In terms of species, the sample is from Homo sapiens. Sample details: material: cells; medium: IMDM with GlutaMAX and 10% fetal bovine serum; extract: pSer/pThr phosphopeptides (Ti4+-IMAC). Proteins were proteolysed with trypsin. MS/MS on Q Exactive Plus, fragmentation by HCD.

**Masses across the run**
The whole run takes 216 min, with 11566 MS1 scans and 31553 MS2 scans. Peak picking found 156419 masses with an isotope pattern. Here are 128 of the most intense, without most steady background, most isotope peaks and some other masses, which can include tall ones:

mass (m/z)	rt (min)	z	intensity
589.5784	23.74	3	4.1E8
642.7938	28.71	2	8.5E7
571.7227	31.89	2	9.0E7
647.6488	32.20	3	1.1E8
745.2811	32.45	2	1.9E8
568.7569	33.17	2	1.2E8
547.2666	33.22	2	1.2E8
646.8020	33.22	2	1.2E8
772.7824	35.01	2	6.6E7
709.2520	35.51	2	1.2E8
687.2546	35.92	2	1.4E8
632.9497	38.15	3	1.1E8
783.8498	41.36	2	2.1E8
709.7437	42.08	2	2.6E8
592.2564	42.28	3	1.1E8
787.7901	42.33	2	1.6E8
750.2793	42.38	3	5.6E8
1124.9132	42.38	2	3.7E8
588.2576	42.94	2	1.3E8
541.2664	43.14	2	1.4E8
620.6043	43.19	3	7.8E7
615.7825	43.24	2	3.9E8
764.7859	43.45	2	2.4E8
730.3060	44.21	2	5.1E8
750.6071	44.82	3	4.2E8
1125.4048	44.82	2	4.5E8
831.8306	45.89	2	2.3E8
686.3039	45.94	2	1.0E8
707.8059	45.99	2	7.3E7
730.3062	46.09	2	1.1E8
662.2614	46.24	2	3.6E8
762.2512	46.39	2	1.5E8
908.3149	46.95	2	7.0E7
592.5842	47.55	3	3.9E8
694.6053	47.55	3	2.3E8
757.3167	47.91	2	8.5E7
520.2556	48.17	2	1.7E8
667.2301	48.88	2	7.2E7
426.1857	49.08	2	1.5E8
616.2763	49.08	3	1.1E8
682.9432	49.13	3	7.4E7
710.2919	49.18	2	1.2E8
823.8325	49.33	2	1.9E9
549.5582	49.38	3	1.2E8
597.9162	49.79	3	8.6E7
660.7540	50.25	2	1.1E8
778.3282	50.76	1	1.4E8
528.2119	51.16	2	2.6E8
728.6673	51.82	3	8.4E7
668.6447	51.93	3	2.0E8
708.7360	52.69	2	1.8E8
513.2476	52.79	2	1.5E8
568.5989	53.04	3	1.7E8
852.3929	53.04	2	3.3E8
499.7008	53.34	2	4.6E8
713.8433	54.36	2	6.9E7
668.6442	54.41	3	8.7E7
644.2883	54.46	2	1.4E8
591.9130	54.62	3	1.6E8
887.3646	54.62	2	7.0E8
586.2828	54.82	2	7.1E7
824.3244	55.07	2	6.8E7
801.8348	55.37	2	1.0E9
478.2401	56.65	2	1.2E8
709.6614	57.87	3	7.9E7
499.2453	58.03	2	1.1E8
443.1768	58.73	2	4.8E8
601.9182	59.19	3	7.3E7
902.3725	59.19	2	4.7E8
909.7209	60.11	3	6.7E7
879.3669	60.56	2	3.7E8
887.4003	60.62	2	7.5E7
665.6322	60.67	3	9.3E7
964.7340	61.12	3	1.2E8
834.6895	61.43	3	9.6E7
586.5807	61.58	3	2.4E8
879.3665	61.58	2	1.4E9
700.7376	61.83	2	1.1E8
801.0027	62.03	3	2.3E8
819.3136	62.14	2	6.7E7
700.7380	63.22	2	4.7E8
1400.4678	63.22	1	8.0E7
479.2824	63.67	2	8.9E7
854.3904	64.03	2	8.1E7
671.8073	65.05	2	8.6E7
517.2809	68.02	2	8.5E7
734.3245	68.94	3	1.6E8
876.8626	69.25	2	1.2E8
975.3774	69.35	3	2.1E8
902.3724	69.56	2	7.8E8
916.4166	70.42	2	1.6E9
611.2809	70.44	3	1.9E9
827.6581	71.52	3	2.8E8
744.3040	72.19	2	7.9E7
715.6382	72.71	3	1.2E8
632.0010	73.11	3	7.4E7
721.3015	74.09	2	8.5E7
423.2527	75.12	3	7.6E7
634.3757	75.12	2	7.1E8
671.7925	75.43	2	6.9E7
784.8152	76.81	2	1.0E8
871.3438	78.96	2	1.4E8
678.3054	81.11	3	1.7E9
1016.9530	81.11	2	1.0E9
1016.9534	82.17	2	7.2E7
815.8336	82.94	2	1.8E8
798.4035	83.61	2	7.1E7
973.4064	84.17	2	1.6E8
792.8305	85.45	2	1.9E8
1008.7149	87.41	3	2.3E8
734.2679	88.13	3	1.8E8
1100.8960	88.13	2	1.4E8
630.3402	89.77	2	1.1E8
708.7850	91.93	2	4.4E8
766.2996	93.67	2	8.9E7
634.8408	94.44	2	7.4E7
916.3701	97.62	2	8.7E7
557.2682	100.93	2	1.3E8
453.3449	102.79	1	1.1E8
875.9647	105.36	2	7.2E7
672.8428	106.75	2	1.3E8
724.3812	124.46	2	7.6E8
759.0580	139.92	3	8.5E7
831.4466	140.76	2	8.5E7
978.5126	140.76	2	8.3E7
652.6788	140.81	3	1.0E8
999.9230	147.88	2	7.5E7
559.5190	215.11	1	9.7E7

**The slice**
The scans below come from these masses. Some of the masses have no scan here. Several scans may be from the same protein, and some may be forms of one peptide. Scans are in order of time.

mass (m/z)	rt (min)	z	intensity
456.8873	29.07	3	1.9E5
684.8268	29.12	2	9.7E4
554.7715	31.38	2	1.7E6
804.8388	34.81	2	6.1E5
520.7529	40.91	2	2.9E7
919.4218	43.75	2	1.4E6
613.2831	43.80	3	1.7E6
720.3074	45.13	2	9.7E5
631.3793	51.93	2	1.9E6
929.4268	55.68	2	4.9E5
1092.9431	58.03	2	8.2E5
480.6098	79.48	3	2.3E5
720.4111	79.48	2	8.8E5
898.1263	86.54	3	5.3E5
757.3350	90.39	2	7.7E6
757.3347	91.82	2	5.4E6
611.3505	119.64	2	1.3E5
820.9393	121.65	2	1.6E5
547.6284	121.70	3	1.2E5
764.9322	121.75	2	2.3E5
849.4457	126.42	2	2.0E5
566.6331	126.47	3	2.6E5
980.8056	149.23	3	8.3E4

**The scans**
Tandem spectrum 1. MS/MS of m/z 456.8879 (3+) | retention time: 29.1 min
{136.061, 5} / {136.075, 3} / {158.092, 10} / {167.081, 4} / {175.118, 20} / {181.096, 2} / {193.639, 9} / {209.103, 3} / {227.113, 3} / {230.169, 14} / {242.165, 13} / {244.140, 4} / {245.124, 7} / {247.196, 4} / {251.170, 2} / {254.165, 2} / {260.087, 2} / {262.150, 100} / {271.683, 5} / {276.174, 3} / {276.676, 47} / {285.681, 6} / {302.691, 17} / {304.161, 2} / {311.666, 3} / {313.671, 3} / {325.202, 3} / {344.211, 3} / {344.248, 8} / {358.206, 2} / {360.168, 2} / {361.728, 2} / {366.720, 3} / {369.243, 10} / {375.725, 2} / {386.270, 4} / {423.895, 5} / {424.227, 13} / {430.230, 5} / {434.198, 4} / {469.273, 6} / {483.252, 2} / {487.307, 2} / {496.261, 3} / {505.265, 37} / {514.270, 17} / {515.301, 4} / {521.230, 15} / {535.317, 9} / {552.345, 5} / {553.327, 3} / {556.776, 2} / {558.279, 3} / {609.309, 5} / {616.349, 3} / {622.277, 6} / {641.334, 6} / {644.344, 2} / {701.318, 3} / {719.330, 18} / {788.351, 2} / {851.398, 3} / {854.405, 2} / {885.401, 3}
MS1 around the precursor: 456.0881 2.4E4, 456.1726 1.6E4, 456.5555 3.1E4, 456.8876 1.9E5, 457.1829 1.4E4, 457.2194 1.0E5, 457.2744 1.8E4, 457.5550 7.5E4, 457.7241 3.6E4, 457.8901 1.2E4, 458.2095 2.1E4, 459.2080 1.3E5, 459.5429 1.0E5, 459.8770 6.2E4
Matched peaks:
- 158.09: y1-NH3
- 175.12: y1
- 193.64: b1++
- 230.17: cleaved tag
- 242.17: b2++
- 244.14: y2-H2O
- 245.12: y2-NH3
- 260.09: internal-SGD
- 262.15: y2
- 276.68: b3-H3PO4++
- 325.20: b4-H3PO4++
- 360.17: y7++
- 375.73: b5-H3PO4++
- 386.27: b1
- 424.23: prec-H3PO4+++
- 434.20: y4
- 505.27: b8-H3PO4++
- 521.23: y5
- 552.35: b3-H3PO4
- 622.28: y6
- 701.32: y7-H2O
- 719.33: y7
- 788.35: y8-H3PO4
- 885.40: y9-H3PO4
Putative IDs:
1. [TMT6plex]-RPS[Phospho]PTSGDSR, 0.99
From: RNA exonuclease 1 homolog (REXO1, Q8N1G1)

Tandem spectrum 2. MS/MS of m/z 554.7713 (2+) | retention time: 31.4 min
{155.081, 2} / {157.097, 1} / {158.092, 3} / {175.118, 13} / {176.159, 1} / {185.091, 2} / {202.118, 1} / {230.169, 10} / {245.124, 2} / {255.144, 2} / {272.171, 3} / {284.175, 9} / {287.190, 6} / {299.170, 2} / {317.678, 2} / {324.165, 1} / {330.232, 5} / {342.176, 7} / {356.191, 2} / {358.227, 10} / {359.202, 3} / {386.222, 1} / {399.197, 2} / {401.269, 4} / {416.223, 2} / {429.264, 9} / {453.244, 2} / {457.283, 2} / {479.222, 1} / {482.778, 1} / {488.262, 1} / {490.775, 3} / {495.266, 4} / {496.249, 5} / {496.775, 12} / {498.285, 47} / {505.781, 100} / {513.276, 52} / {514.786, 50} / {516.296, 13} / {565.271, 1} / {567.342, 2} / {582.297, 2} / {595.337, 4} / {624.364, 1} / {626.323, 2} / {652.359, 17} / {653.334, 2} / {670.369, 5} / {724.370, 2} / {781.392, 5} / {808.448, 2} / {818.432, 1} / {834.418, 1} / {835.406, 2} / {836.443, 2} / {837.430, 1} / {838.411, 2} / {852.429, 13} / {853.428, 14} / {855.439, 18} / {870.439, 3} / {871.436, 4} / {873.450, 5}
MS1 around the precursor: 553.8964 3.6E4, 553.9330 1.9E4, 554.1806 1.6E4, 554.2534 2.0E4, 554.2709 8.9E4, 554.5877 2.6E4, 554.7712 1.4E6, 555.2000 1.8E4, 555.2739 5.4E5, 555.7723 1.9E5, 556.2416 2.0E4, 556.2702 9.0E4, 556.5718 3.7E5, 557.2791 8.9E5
Matched peaks:
- 155.08: internal-PG
- 157.10: internal-PS-CO
- 158.09: y1-NH3
- 175.12: y1
- 185.09: internal-PS
- 230.17: cleaved tag
- 245.12: y2-NH3
- 287.19: b1
- 330.23: a2
- 342.18: y3-NH3
- 358.23: b2
- 359.20: y3
- 399.20: y4-NH3
- 401.27: a3
- 416.22: y4
- 429.26: b3
- 495.27: y5-H2O
- 496.25: y5-NH3
- 498.29: b4-H3PO4
- 505.78: prec-H3PO4++
- 513.28: y5
- 582.30: y6-H3PO4
- 595.34: b5-H3PO4
- 652.36: b6-H3PO4
- 653.33: y7-H3PO4
- 724.37: y8-H3PO4
- 836.44: b8-H3PO4
Putative IDs:
1. [TMT6plex]-GAAS[Phospho]PGPSR, 0.90

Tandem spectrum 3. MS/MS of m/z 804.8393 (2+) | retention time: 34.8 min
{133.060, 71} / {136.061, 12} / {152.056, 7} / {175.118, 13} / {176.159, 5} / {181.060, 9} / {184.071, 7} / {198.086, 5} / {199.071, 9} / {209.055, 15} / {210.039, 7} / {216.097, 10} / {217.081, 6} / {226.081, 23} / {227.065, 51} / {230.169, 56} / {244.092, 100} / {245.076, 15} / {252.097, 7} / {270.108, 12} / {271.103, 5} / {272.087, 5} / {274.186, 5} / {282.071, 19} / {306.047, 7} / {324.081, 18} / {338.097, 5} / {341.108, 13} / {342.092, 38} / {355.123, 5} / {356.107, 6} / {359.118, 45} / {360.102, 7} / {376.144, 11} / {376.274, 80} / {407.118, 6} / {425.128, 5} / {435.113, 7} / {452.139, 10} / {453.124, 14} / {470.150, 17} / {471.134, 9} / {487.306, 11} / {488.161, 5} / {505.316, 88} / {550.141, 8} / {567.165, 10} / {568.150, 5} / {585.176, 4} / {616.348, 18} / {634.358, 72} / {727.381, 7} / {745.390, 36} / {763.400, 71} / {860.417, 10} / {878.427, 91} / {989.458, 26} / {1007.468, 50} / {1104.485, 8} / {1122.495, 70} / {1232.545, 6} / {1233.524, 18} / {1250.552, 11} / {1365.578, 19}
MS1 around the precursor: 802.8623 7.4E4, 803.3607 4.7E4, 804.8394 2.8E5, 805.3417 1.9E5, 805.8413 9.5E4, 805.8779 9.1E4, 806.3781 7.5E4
Matched peaks:
- 216.10: a2
- 217.08: internal-DE-CO
- 226.08: b2-H2O
- 227.07: b2-NH3
- 230.17: cleaved tag
- 244.09: b2
- 245.08: internal-DE
- 341.11: b3-H2O
- 342.09: b3-NH3
- 359.12: b3
- 360.10: internal-DED
- 376.27: y1
- 470.15: b4-NH3
- 487.31: y2-H2O
- 488.16: internal-DQDE
- 505.32: y2
- 585.18: b5-NH3
- 616.35: y3-H2O
- 634.36: y3
- 745.39: y4-H2O
- 763.40: y4
- 860.42: y5-H2O
- 878.43: y5
- 989.46: y6-H2O
- 1007.47: y6
- 1104.49: y7-H2O
- 1122.50: y7
- 1232.55: y8-H2O
- 1233.52: y8-NH3
- 1250.55: y8
- 1365.58: y9
Putative IDs:
1. DQDQDEDEEEK[TMT6plex], 0.99
From: General transcription factor IIF subunit 1 (GTF2F1, P35269)

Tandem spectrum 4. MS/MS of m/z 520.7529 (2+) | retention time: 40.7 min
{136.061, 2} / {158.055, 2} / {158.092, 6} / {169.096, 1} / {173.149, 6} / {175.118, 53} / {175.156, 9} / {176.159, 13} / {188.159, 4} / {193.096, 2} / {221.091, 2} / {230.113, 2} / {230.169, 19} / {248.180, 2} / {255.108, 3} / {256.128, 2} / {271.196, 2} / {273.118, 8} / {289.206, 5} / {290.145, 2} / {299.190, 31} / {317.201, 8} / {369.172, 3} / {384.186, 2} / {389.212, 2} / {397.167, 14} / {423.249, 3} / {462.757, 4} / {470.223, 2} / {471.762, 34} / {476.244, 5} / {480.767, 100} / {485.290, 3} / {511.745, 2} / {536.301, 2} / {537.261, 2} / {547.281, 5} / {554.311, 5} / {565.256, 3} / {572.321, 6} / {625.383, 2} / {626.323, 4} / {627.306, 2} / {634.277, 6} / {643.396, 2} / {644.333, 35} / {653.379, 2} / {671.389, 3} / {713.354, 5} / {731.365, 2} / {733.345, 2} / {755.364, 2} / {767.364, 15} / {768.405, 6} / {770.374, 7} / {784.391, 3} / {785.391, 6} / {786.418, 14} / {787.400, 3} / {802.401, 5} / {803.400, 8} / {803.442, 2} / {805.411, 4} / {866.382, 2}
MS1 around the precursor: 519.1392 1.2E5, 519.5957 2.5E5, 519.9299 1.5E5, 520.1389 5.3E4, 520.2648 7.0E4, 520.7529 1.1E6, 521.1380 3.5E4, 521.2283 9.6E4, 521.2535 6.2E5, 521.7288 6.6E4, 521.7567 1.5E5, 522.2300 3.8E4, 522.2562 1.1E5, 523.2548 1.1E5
Matched peaks:
- 158.09: y1-NH3
- 175.12: y1
- 230.11: y4-NH3++
- 230.17: cleaved tag
- 256.13: internal-PAS
- 273.12: y2-NH3
- 290.15: y2
- 369.17: a1
- 389.21: y3
- 397.17: b1
- 470.22: internal-PASVD
- 471.76: prec-H3PO4++
- 476.24: y4
- 511.75: prec-H2O++
- 537.26: a3
- 547.28: y5
- 554.31: b4-H3PO4
- 565.26: b3
- 626.32: y6-H2O
- 627.31: y6-NH3
- 634.28: b4-H2O
- 644.33: y6
- 653.38: b5-H3PO4
- 733.35: b5-H2O
- 768.41: b6-H3PO4
- 866.38: b6
Putative IDs:
1. [TMT6plex]-S[Phospho]PASVDR, 0.99
From: Serine/arginine-rich splicing factor 5 (SRSF5, Q13243)

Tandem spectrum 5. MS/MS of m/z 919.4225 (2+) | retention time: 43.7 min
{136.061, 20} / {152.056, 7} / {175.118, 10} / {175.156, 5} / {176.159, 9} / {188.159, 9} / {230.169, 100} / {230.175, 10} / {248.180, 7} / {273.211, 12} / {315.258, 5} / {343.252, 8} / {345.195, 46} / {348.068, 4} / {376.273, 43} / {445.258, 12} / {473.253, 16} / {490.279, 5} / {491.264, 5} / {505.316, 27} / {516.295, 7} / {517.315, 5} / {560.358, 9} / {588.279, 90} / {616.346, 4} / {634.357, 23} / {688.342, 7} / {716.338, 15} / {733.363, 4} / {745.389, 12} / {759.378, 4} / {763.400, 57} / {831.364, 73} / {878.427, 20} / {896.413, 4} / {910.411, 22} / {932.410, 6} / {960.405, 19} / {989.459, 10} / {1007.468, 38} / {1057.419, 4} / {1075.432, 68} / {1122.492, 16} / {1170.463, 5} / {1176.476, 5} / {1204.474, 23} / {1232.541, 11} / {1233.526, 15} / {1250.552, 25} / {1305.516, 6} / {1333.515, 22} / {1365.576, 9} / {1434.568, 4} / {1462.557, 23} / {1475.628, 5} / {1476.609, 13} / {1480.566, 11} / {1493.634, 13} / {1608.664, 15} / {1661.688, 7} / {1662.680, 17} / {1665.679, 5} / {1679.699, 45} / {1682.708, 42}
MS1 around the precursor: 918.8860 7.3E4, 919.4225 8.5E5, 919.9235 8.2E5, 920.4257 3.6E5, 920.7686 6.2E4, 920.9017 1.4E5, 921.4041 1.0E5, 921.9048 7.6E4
Compared with scan 3, the neutral mass is about 229.17 Da heavier. The peaks in common include scan 3's y2, y3, y4, y5, y6, y7, y8 and y9. Shifted by that mass: scan 3's b2 to 473.25, b3 to 588.28.
Matched peaks:
- 230.17: cleaved tag
- 345.20: b1
- 376.27: y1
- 445.26: a2
- 473.25: b2
- 505.32: y2
- 588.28: b3
- 616.35: y3-H2O
- 634.36: y3
- 688.34: a4
- 716.34: b4
- 745.39: y4-H2O
- 763.40: y4
- 831.36: b5
- 878.43: y5
- 910.41: prec-H2O++
- 932.41: a6
- 960.41: b6
- 989.46: y6-H2O
- 1007.47: y6
- 1057.42: b7-H2O
- 1075.43: b7
- 1122.49: y7
- 1176.48: a8
- 1204.47: b8
- 1232.54: y8-H2O
- 1233.53: y8-NH3
- 1250.55: y8
- 1305.52: a9
- 1333.52: b9
- 1365.58: y9
- 1434.57: a10
- 1462.56: b10
- 1475.63: y10-H2O
- 1476.61: y10-NH3
- 1493.63: y10
Putative IDs:
1. [TMT6plex]-DQDQDEDEEEK[TMT6plex], 0.99
From: General transcription factor IIF subunit 1 (GTF2F1, P35269)

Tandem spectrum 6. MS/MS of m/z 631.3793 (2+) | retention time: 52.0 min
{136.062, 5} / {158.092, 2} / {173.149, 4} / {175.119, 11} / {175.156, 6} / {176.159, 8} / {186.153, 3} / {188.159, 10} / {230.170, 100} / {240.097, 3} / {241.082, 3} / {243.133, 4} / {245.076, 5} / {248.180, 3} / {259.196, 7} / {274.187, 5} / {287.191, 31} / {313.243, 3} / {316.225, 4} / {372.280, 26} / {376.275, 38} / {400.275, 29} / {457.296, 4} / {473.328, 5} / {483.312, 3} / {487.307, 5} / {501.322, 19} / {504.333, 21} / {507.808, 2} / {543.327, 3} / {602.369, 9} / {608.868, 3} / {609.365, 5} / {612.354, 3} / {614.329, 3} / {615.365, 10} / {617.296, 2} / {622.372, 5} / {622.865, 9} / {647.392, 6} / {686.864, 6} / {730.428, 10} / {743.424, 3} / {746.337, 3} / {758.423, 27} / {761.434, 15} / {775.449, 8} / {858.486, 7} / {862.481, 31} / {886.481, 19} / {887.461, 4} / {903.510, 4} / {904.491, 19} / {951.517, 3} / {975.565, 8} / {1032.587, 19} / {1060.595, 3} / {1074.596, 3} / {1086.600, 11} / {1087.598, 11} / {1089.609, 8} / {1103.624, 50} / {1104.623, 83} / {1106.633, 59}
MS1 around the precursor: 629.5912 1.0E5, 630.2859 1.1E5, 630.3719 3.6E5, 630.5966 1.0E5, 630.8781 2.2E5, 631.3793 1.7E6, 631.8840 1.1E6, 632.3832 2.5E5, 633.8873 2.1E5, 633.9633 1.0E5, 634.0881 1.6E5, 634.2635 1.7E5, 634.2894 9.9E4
Matched peaks:
- 230.17: cleaved tag
- 259.20: a1
- 287.19: b1
- 372.28: a2
- 376.28: y1
- 400.28: b2
- 473.33: a3
- 483.31: b3-H2O
- 487.31: y2-NH3
- 501.32: b3
- 504.33: y2
- 612.35: b4-H2O
- 615.37: y3-NH3
- 622.37: prec-H2O++
- 622.87: prec-NH3++
- 730.43: a5
- 743.42: y4-H2O
- 758.42: b5
- 761.43: y4
- 858.49: a6
- 862.48: y5
- 886.48: b6
- 975.57: y6
Putative IDs:
1. [TMT6plex]-GITEQQK[TMT6plex], 0.70
2. another sequence or form, 0.30
From: X-ray repair cross-complementing protein 5 (XRCC5, P13010), if the peptide is right

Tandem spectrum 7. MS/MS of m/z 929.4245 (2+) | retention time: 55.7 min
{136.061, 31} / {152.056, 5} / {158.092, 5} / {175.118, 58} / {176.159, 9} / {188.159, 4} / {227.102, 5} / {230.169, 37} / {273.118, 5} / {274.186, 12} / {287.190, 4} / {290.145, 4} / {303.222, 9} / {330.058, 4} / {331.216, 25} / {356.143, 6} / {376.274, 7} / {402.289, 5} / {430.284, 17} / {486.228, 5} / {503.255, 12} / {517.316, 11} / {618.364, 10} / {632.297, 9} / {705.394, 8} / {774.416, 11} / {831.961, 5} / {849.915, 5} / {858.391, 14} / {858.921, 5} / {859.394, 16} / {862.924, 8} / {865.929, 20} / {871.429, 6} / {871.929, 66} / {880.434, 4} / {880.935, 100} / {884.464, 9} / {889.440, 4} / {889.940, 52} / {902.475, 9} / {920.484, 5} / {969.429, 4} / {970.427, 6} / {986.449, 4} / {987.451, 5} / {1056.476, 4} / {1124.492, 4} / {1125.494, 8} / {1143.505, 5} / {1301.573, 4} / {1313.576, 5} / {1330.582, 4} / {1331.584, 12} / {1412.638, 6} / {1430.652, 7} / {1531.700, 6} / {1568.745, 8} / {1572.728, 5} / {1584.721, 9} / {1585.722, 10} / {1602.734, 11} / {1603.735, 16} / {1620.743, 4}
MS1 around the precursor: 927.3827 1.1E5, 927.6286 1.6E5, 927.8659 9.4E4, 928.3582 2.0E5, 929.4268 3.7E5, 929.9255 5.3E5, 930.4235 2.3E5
Matched peaks:
- 158.09: y1-NH3
- 175.12: y1
- 230.17: cleaved tag
- 273.12: y2-NH3
- 290.15: y2
- 303.22: a1
- 331.22: b1
- 356.14: internal-PEE
- 402.29: a2
- 430.28: b2
- 486.23: y4-NH3
- 503.26: y4
- 517.32: b3
- 618.36: b4
- 632.30: y5
- 705.39: b5
- 774.42: b6-H3PO4
- 858.39: y7
- 880.43: prec-H3PO4++
- 902.48: b7-H3PO4
- 969.43: y8-NH3
- 986.45: y8
- 987.45: y8 isotope
- 1330.58: y12-H3PO4
Putative IDs:
1. [TMT6plex]-TVSTSS[Phospho]QPEENVDR, 0.90
2. [TMT6plex]-TVSTS[Phospho]SQPEENVDR, 0.05
From: Tyrosine-protein kinase ABL2 (ABL2, P42684)

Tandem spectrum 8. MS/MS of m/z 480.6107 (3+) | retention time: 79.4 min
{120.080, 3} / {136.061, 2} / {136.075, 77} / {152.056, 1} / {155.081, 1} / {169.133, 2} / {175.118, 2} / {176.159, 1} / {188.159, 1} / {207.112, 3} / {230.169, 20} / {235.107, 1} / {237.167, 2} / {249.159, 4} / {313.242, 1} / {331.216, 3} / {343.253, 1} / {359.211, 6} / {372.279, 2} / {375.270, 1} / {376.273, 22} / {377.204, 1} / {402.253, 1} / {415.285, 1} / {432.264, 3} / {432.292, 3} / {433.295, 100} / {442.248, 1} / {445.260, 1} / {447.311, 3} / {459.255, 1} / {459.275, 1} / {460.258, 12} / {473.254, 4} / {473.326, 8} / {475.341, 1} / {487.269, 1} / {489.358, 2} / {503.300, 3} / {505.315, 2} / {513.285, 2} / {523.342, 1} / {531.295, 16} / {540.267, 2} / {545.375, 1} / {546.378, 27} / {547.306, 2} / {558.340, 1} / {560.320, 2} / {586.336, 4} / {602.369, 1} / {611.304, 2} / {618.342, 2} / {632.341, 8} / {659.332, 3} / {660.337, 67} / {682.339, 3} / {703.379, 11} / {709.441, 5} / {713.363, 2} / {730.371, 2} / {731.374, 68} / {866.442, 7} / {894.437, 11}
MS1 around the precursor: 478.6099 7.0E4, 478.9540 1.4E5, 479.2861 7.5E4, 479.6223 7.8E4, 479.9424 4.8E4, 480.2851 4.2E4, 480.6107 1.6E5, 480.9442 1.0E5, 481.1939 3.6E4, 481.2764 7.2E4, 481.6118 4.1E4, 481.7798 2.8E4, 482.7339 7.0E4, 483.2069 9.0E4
Matched peaks:
- 136.08: imm. Y
- 207.11: internal-AY-CO
- 230.17: cleaved tag
- 235.11: internal-AY
- 331.22: a1
- 359.21: b1
- 376.27: y1
- 415.29: y2-H2O
- 432.26: a2
- 433.30: y2
- 442.25: b2-H2O
- 460.26: b2
- 503.30: a3
- 513.29: b3-H2O
- 531.30: b3
- 546.38: y3
- 632.34: a4
- 660.34: b4
- 703.38: a5
- 709.44: y4
- 713.36: b5-H2O
- 731.37: b5
- 866.44: a6
- 894.44: b6
Putative IDs:
1. [TMT6plex]-ETAEAYLGK[TMT6plex], 0.99
From: Endoplasmic reticulum chaperone BiP (HSPA5, P11021)

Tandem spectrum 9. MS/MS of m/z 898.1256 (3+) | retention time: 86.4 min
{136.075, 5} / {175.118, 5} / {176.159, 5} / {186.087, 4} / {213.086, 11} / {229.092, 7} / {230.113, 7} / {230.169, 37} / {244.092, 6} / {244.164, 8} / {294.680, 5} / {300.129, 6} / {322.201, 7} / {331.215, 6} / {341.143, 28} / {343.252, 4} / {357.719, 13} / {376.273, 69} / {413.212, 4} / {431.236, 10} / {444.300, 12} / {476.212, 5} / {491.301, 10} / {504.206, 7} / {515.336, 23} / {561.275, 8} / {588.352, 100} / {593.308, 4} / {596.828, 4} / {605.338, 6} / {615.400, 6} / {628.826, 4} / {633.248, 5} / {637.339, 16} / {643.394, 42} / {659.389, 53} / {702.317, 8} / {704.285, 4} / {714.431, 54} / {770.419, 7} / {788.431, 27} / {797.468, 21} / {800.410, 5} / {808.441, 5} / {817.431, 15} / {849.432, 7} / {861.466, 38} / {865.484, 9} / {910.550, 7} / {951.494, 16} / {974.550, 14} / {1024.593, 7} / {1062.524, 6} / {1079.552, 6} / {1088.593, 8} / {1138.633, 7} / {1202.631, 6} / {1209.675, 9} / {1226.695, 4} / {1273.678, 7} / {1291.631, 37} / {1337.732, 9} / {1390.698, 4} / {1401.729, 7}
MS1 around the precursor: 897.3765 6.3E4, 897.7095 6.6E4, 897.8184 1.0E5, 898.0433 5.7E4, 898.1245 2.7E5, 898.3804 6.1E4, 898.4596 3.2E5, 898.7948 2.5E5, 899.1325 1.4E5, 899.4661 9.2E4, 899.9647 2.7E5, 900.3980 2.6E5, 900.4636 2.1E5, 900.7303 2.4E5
Matched peaks:
- 136.08: imm. Y
- 186.09: internal-NA
- 213.09: internal-PD
- 229.09: internal-NN
- 230.17: cleaved tag
- 244.09: internal-DQ
- 294.68: y3++
- 300.13: internal-NNA
- 331.22: b1
- 341.14: internal-QPD
- 376.27: y1
- 413.21: internal-LNNA
- 444.30: b2
- 491.30: y2
- 504.21: internal-PDQY
- 515.34: b3
- 588.35: y3
- 615.40: a4
- 633.25: internal-PDQYE
- 643.39: b4
- 659.39: y4
- 704.29: internal-PDQYEA
- 714.43: b5
- 770.42: y5-H2O
- 788.43: y5
- 797.47: b6-CH4SO
- 861.47: b6
- 910.55: b7-CH4SO
- 951.49: y6
- 974.55: b7
- 1024.59: b8-CH4SO
- 1062.52: y7-NH3
- 1079.55: y7
- 1088.59: b8
- 1138.63: b9-CH4SO
- 1202.63: b9
- 1209.68: b10-CH4SO
- 1273.68: b10
- 1291.63: y9
- 1337.73: b11-CH4SO
- 1401.73: b11
Putative IDs:
1. [TMT6plex]-TLAQAM[Oxidation]LNNAQPDQYEAPDK[TMT6plex], 0.99
From: Transportin-1 (TNPO1, Q92973)

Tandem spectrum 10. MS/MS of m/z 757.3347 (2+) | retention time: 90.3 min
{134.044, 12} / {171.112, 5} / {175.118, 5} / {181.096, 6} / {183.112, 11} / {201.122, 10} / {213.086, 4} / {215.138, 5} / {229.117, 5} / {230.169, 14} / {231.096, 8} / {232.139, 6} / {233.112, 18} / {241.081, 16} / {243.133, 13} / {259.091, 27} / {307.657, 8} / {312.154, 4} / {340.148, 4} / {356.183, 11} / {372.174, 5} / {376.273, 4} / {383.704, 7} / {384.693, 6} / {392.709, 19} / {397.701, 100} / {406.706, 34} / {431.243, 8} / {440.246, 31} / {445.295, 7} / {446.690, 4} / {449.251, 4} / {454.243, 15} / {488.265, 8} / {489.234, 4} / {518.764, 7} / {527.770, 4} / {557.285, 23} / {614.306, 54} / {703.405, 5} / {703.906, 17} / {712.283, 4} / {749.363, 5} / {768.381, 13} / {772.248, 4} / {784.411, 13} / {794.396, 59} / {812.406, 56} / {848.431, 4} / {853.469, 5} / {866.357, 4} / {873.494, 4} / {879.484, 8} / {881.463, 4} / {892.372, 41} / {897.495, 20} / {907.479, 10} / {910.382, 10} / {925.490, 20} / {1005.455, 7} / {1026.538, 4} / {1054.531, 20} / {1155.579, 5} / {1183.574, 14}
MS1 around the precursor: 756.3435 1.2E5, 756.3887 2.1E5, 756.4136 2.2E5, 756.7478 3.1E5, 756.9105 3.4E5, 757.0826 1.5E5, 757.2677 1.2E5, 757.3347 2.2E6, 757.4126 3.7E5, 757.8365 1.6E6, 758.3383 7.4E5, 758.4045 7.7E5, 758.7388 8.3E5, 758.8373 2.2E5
Matched peaks:
- 134.04: y1
- 230.17: cleaved tag
- 233.11: y2
- 372.17: internal-IEE
- 431.24: b3
- 488.27: b4
- 557.29: b5-H3PO4
- 614.31: b6-H3PO4
- 712.28: b6
- 812.41: b8-H3PO4
- 892.37: b8-H2O
- 910.38: b8
- 925.49: b9-H3PO4
- 1005.46: b9-H2O
- 1054.53: b10-H3PO4
- 1183.57: b11-H3PO4
Putative IDs:
1. [TMT6plex]-GGSGS[Phospho]GPTIEEVD, 0.99
From: Heat shock 70 kDa protein 1A (HSPA1A, P0DMV8)

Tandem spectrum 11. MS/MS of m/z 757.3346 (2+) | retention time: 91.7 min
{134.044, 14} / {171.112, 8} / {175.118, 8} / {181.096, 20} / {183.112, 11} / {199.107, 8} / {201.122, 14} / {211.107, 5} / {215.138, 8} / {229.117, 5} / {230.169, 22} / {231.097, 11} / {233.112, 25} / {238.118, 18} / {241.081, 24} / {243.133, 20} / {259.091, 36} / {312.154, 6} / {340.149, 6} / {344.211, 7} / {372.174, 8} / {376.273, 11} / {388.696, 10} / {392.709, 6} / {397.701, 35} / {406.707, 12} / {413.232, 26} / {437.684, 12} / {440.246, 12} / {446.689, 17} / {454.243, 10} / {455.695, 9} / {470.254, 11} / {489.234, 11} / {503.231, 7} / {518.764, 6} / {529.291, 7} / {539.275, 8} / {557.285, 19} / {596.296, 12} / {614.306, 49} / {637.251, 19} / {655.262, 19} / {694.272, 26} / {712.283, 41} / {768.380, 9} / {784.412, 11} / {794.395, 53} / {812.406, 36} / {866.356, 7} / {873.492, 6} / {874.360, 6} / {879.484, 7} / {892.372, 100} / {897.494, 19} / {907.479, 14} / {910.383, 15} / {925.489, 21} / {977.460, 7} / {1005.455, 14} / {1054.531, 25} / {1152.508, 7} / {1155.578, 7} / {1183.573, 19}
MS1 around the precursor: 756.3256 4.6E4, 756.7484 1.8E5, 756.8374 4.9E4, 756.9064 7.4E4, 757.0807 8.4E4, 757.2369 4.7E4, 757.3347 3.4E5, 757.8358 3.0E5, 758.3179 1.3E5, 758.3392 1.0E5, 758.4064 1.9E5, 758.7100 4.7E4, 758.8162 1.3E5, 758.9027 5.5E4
The same precursor as scan 10. A modification may sit on another residue here, which would move the fragments between the two sites. Shared peaks include that scan's b6, b8, y1 and y2.
Matched peaks:
- 134.04: y1
- 171.11: internal-PT-CO
- 181.10: internal-PT-H2O
- 199.11: internal-PT
- 201.12: internal-EV-CO
- 211.11: internal-EV-H2O
- 215.14: internal-TI
- 229.12: internal-EV
- 230.17: cleaved tag
- 231.10: internal-EE-CO
- 233.11: y2
- 241.08: internal-EE-H2O
- 243.13: internal-IE
- 259.09: internal-EE
- 344.21: b2
- 372.17: internal-IEE
- 413.23: b3-H3PO4
- 470.25: b4-H3PO4
- 557.29: b5-H3PO4
- 614.31: b6-H3PO4
- 637.25: b5-H2O
- 655.26: b5
- 694.27: b6-H2O
- 712.28: b6
- 812.41: b8-H3PO4
- 892.37: b8-H2O
- 910.38: b8
- 925.49: b9-H3PO4
- 1005.46: b9-H2O
- 1054.53: b10-H3PO4
- 1152.51: b10
- 1183.57: b11-H3PO4
Putative IDs:
1. [TMT6plex]-GGS[Phospho]GSGPTIEEVD, 0.99
From: Heat shock 70 kDa protein 1A (HSPA1A, P0DMV8)

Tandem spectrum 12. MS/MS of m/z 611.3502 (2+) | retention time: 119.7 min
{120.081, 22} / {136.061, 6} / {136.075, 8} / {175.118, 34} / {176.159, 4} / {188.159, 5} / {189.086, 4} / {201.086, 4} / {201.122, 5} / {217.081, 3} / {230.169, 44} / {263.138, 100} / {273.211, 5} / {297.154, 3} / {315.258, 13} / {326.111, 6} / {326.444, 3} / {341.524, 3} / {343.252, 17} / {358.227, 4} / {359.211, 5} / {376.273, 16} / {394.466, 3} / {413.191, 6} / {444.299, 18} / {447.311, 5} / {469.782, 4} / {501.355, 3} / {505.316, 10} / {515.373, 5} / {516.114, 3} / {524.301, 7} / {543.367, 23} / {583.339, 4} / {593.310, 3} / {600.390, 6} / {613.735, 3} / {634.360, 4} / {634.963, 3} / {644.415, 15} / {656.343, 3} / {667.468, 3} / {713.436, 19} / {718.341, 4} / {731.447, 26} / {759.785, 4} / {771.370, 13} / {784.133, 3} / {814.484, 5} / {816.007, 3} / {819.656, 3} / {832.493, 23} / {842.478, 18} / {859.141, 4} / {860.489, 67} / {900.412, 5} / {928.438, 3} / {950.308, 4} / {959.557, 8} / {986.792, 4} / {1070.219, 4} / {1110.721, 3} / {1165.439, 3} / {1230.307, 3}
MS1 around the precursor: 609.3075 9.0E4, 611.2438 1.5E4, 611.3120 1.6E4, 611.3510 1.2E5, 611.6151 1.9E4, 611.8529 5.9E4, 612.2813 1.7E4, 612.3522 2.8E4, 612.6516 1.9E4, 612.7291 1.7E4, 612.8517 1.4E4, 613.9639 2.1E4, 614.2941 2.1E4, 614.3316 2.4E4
Matched peaks:
- 120.08: imm. F
- 189.09: internal-TS
- 201.12: internal-TV
- 217.08: internal-SE
- 230.17: cleaved tag
- 263.14: y2
- 315.26: a1
- 343.25: b1
- 444.30: b2
- 515.37: a3
- 543.37: b3
- 644.42: b4
- 713.44: b5-H2O
- 731.45: b5
- 832.49: a6
- 842.48: b6-H2O
- 860.49: b6
- 959.56: b7
Putative IDs:
1. [TMT6plex]-ITVTSEVPF, 0.99
From: Large ribosomal subunit protein eL22 (RPL22, P35268)

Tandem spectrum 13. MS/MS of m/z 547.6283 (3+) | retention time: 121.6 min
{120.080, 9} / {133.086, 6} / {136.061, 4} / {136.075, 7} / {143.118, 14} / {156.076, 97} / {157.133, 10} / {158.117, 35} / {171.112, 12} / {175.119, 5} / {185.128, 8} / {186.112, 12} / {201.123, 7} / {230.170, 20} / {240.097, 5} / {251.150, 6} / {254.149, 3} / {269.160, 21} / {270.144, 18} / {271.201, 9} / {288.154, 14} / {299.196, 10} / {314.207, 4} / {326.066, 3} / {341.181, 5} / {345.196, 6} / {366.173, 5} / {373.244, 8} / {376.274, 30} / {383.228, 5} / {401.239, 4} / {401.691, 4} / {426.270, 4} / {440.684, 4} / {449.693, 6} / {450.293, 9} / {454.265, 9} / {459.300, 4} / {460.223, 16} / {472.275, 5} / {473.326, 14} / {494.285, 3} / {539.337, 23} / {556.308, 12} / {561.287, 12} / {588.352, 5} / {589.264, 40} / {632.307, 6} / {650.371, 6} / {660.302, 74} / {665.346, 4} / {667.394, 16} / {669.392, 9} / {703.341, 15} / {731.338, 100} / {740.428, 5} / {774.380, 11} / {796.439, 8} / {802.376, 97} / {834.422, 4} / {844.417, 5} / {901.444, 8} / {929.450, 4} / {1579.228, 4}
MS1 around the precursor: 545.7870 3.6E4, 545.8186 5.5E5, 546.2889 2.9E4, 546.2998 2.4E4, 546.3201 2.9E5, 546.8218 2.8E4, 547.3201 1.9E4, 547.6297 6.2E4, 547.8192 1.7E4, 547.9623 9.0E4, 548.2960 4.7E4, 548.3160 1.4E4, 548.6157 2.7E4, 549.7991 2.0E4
Matched peaks:
- 143.12: internal-AV-CO
- 156.08: y1
- 157.13: internal-AL-CO
- 171.11: internal-AV
- 185.13: internal-AL
- 201.12: internal-LS
- 230.17: cleaved tag
- 251.15: y2-H2O
- 269.16: y2
- 270.14: internal-LSS-H2O
- 288.15: internal-LSS
- 314.21: internal-SLI
- 345.20: b1
- 401.24: internal-LSSL
- 460.22: b2
- 556.31: y5
- 589.26: b3
- 632.31: a4
- 660.30: b4
- 669.39: y6
- 703.34: a5
- 731.34: b5
- 740.43: y7
- 774.38: a6
- 802.38: b6
- 901.44: b7
Putative IDs:
1. [TMT6plex]-DDEAAAVALSSLIH, 0.99
From: X-ray repair cross-complementing protein 5 (XRCC5, P13010)

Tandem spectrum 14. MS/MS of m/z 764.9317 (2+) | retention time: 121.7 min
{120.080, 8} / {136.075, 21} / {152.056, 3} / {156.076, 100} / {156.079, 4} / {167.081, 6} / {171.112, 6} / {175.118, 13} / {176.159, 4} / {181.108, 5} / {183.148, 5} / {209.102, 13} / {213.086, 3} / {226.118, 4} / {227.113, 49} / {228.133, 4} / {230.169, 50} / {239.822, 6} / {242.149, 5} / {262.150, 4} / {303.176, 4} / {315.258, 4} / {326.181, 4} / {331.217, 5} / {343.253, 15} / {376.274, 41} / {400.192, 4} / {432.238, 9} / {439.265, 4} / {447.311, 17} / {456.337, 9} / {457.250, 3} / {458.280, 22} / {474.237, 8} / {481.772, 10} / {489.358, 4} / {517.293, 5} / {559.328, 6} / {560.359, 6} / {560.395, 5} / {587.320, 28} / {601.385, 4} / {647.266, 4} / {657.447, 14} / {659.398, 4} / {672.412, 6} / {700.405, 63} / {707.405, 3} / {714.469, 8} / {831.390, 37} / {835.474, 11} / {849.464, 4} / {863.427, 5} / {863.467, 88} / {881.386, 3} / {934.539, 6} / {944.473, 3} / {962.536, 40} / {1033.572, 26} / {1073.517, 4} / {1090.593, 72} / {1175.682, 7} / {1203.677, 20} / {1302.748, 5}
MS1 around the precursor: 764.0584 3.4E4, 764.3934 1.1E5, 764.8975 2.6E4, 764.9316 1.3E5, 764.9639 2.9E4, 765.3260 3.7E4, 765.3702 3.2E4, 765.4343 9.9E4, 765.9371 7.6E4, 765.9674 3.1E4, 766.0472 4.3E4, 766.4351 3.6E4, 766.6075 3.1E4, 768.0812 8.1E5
Matched peaks:
- 136.08: imm. Y
- 156.08: y1
- 171.11: internal-VA
- 209.10: y2-H2O
- 227.11: y2
- 228.13: internal-VAG
- 230.17: cleaved tag
- 242.15: internal-AGL
- 315.26: a1
- 326.18: y3
- 343.25: b1
- 439.27: y4
- 458.28: b2
- 559.33: a3
- 587.32: b3
- 672.41: a4
- 700.41: b4
- 835.47: a5
- 863.47: b5
- 934.54: a6
- 962.54: b6
- 1033.57: b7
- 1090.59: b8
- 1175.68: a9
- 1203.68: b9
- 1302.75: b10
Putative IDs:
1. [TMT6plex]-LDEIYVAGLVAH, 0.99
From: Heterogeneous nuclear ribonucleoprotein Q (SYNCRIP, O60506)

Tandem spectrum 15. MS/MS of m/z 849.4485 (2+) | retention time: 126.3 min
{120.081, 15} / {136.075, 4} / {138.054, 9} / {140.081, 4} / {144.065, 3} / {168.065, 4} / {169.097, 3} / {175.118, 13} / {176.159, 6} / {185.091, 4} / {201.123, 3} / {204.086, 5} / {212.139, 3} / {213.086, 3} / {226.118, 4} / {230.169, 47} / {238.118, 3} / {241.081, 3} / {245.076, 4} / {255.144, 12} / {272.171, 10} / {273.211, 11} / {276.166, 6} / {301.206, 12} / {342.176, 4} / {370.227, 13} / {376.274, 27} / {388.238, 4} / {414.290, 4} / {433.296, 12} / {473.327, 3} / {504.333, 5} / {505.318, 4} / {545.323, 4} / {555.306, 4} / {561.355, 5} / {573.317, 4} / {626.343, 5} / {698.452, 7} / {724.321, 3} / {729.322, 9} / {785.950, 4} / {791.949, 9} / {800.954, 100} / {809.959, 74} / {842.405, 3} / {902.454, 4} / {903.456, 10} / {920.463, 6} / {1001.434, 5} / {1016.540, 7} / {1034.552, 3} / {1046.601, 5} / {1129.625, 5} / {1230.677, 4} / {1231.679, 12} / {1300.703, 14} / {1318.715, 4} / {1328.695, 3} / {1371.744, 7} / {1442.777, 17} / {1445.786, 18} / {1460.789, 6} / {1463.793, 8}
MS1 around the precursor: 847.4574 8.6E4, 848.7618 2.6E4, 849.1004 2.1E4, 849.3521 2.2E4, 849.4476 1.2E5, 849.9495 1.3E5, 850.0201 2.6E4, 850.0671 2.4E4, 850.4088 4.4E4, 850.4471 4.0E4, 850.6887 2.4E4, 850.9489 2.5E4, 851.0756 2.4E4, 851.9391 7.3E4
Matched peaks:
- 120.08: imm. F
- 175.12: y1
- 230.17: cleaved tag
- 255.14: y2-NH3
- 272.17: y2
- 273.21: a1
- 301.21: b1
- 342.18: y3-NH3
- 370.23: b2-H3PO4
- 555.31: b4-H3PO4
- 626.34: b5-H3PO4
- 698.45: y6
- 724.32: b5
- 902.45: b7-H3PO4
- 1230.68: y11
Putative IDs:
1. [TMT6plex]-AS[Phospho]GQAFELILSPR, 0.99
From: Stathmin (STMN1, P16949)

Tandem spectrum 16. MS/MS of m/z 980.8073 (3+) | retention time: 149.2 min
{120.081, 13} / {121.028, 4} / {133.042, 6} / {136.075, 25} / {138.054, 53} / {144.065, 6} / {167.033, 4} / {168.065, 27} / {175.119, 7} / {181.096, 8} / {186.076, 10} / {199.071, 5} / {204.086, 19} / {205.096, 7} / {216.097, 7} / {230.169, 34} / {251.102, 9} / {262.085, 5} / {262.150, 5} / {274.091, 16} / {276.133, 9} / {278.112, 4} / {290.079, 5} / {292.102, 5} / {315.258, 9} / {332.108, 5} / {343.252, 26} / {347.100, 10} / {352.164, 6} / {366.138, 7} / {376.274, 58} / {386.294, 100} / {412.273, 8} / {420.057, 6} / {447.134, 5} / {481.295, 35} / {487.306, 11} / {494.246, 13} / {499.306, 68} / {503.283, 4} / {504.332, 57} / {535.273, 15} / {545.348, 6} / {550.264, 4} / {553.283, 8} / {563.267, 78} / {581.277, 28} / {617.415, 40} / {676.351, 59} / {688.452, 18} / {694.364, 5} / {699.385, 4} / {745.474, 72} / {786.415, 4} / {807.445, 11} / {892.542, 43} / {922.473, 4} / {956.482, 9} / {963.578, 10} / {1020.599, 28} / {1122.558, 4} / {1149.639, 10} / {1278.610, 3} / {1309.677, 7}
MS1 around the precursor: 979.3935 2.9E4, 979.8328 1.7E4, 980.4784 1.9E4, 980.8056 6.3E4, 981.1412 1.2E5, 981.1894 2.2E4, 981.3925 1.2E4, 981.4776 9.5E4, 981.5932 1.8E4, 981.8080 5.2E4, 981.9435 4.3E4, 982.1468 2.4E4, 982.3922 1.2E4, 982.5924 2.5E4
Matched peaks:
- 120.08: imm. F
- 133.04: imm. C(cam)
- 136.08: imm. Y
- 205.10: internal-FG
- 216.10: internal-NT
- 230.17: cleaved tag
- 262.09: internal-TC[Carbamidomethyl]
- 276.13: internal-GAF
- 278.11: internal-YN
- 290.08: internal-C[Carbamidomethyl]E
- 315.26: a1
- 332.11: internal-DSE
- 343.25: b1
- 347.10: internal-C[Carbamidomethyl]EG
- 376.27: y1
- 447.13: internal-DSED
- 487.31: y2-NH3
- 494.25: b2
- 504.33: y2
- 553.28: a3
- 563.27: b3-H2O
- 581.28: b3
- 617.42: y3
- 676.35: b4-H2O
- 688.45: y4
- 694.36: b4
- 745.47: y5
- 807.45: b5
- 892.54: y6
- 922.47: b6
- 963.58: y7
- 1020.60: y8
- 1149.64: y9
- 1309.68: y10
Putative IDs:
1. [TMT6plex]-LC[Trioxidation]SLLDSEDYNTC[Carbamidomethyl]EGAFGALQK[TMT6plex], 0.90
From: Transportin-1 (TNPO1, Q92973)

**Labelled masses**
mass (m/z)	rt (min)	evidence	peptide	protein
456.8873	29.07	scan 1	[TMT6plex]-RPS[Phospho]PTSGDSR	REXO1
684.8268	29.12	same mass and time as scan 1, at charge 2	[TMT6plex]-RPS[Phospho]PTSGDSR	REXO1
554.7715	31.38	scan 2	[TMT6plex]-GAAS[Phospho]PGPSR	-
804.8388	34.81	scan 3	DQDQDEDEEEK[TMT6plex]	GTF2F1
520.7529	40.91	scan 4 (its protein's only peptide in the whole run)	[TMT6plex]-S[Phospho]PASVDR	SRSF5 (rests on one peptide)
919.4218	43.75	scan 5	[TMT6plex]-DQDQDEDEEEK[TMT6plex]	GTF2F1
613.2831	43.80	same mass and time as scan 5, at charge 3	[TMT6plex]-DQDQDEDEEEK[TMT6plex]	GTF2F1
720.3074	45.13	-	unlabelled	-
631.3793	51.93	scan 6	[TMT6plex]-GITEQQK[TMT6plex] (uncertain)	XRCC5, if the peptide is right
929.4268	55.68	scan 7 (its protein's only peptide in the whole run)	[TMT6plex]-TVSTSS[Phospho]QPEENVDR (site uncertain)	ABL2 (rests on one peptide)
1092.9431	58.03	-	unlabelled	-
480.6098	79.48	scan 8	[TMT6plex]-ETAEAYLGK[TMT6plex]	HSPA5
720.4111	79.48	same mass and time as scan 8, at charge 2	[TMT6plex]-ETAEAYLGK[TMT6plex]	HSPA5
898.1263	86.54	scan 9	[TMT6plex]-TLAQAM[Oxidation]LNNAQPDQYEAPDK[TMT6plex]	TNPO1
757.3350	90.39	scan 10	[TMT6plex]-GGSGS[Phospho]GPTIEEVD	HSPA1A
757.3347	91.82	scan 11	[TMT6plex]-GGS[Phospho]GSGPTIEEVD	HSPA1A
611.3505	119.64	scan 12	[TMT6plex]-ITVTSEVPF	RPL22
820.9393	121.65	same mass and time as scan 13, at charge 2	[TMT6plex]-DDEAAAVALSSLIH	XRCC5
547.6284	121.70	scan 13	[TMT6plex]-DDEAAAVALSSLIH	XRCC5
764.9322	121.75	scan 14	[TMT6plex]-LDEIYVAGLVAH	SYNCRIP
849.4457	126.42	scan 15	[TMT6plex]-AS[Phospho]GQAFELILSPR	STMN1
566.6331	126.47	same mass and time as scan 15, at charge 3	[TMT6plex]-AS[Phospho]GQAFELILSPR	STMN1
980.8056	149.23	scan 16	[TMT6plex]-LC[Trioxidation]SLLDSEDYNTC[Carbamidomethyl]EGAFGALQK[TMT6plex]	TNPO1

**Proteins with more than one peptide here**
- Scans 9 and 16: 2 peptides of Transportin-1 (TNPO1, Q92973). These scans cover residues 141-162 and 627-646 of its 898 residues.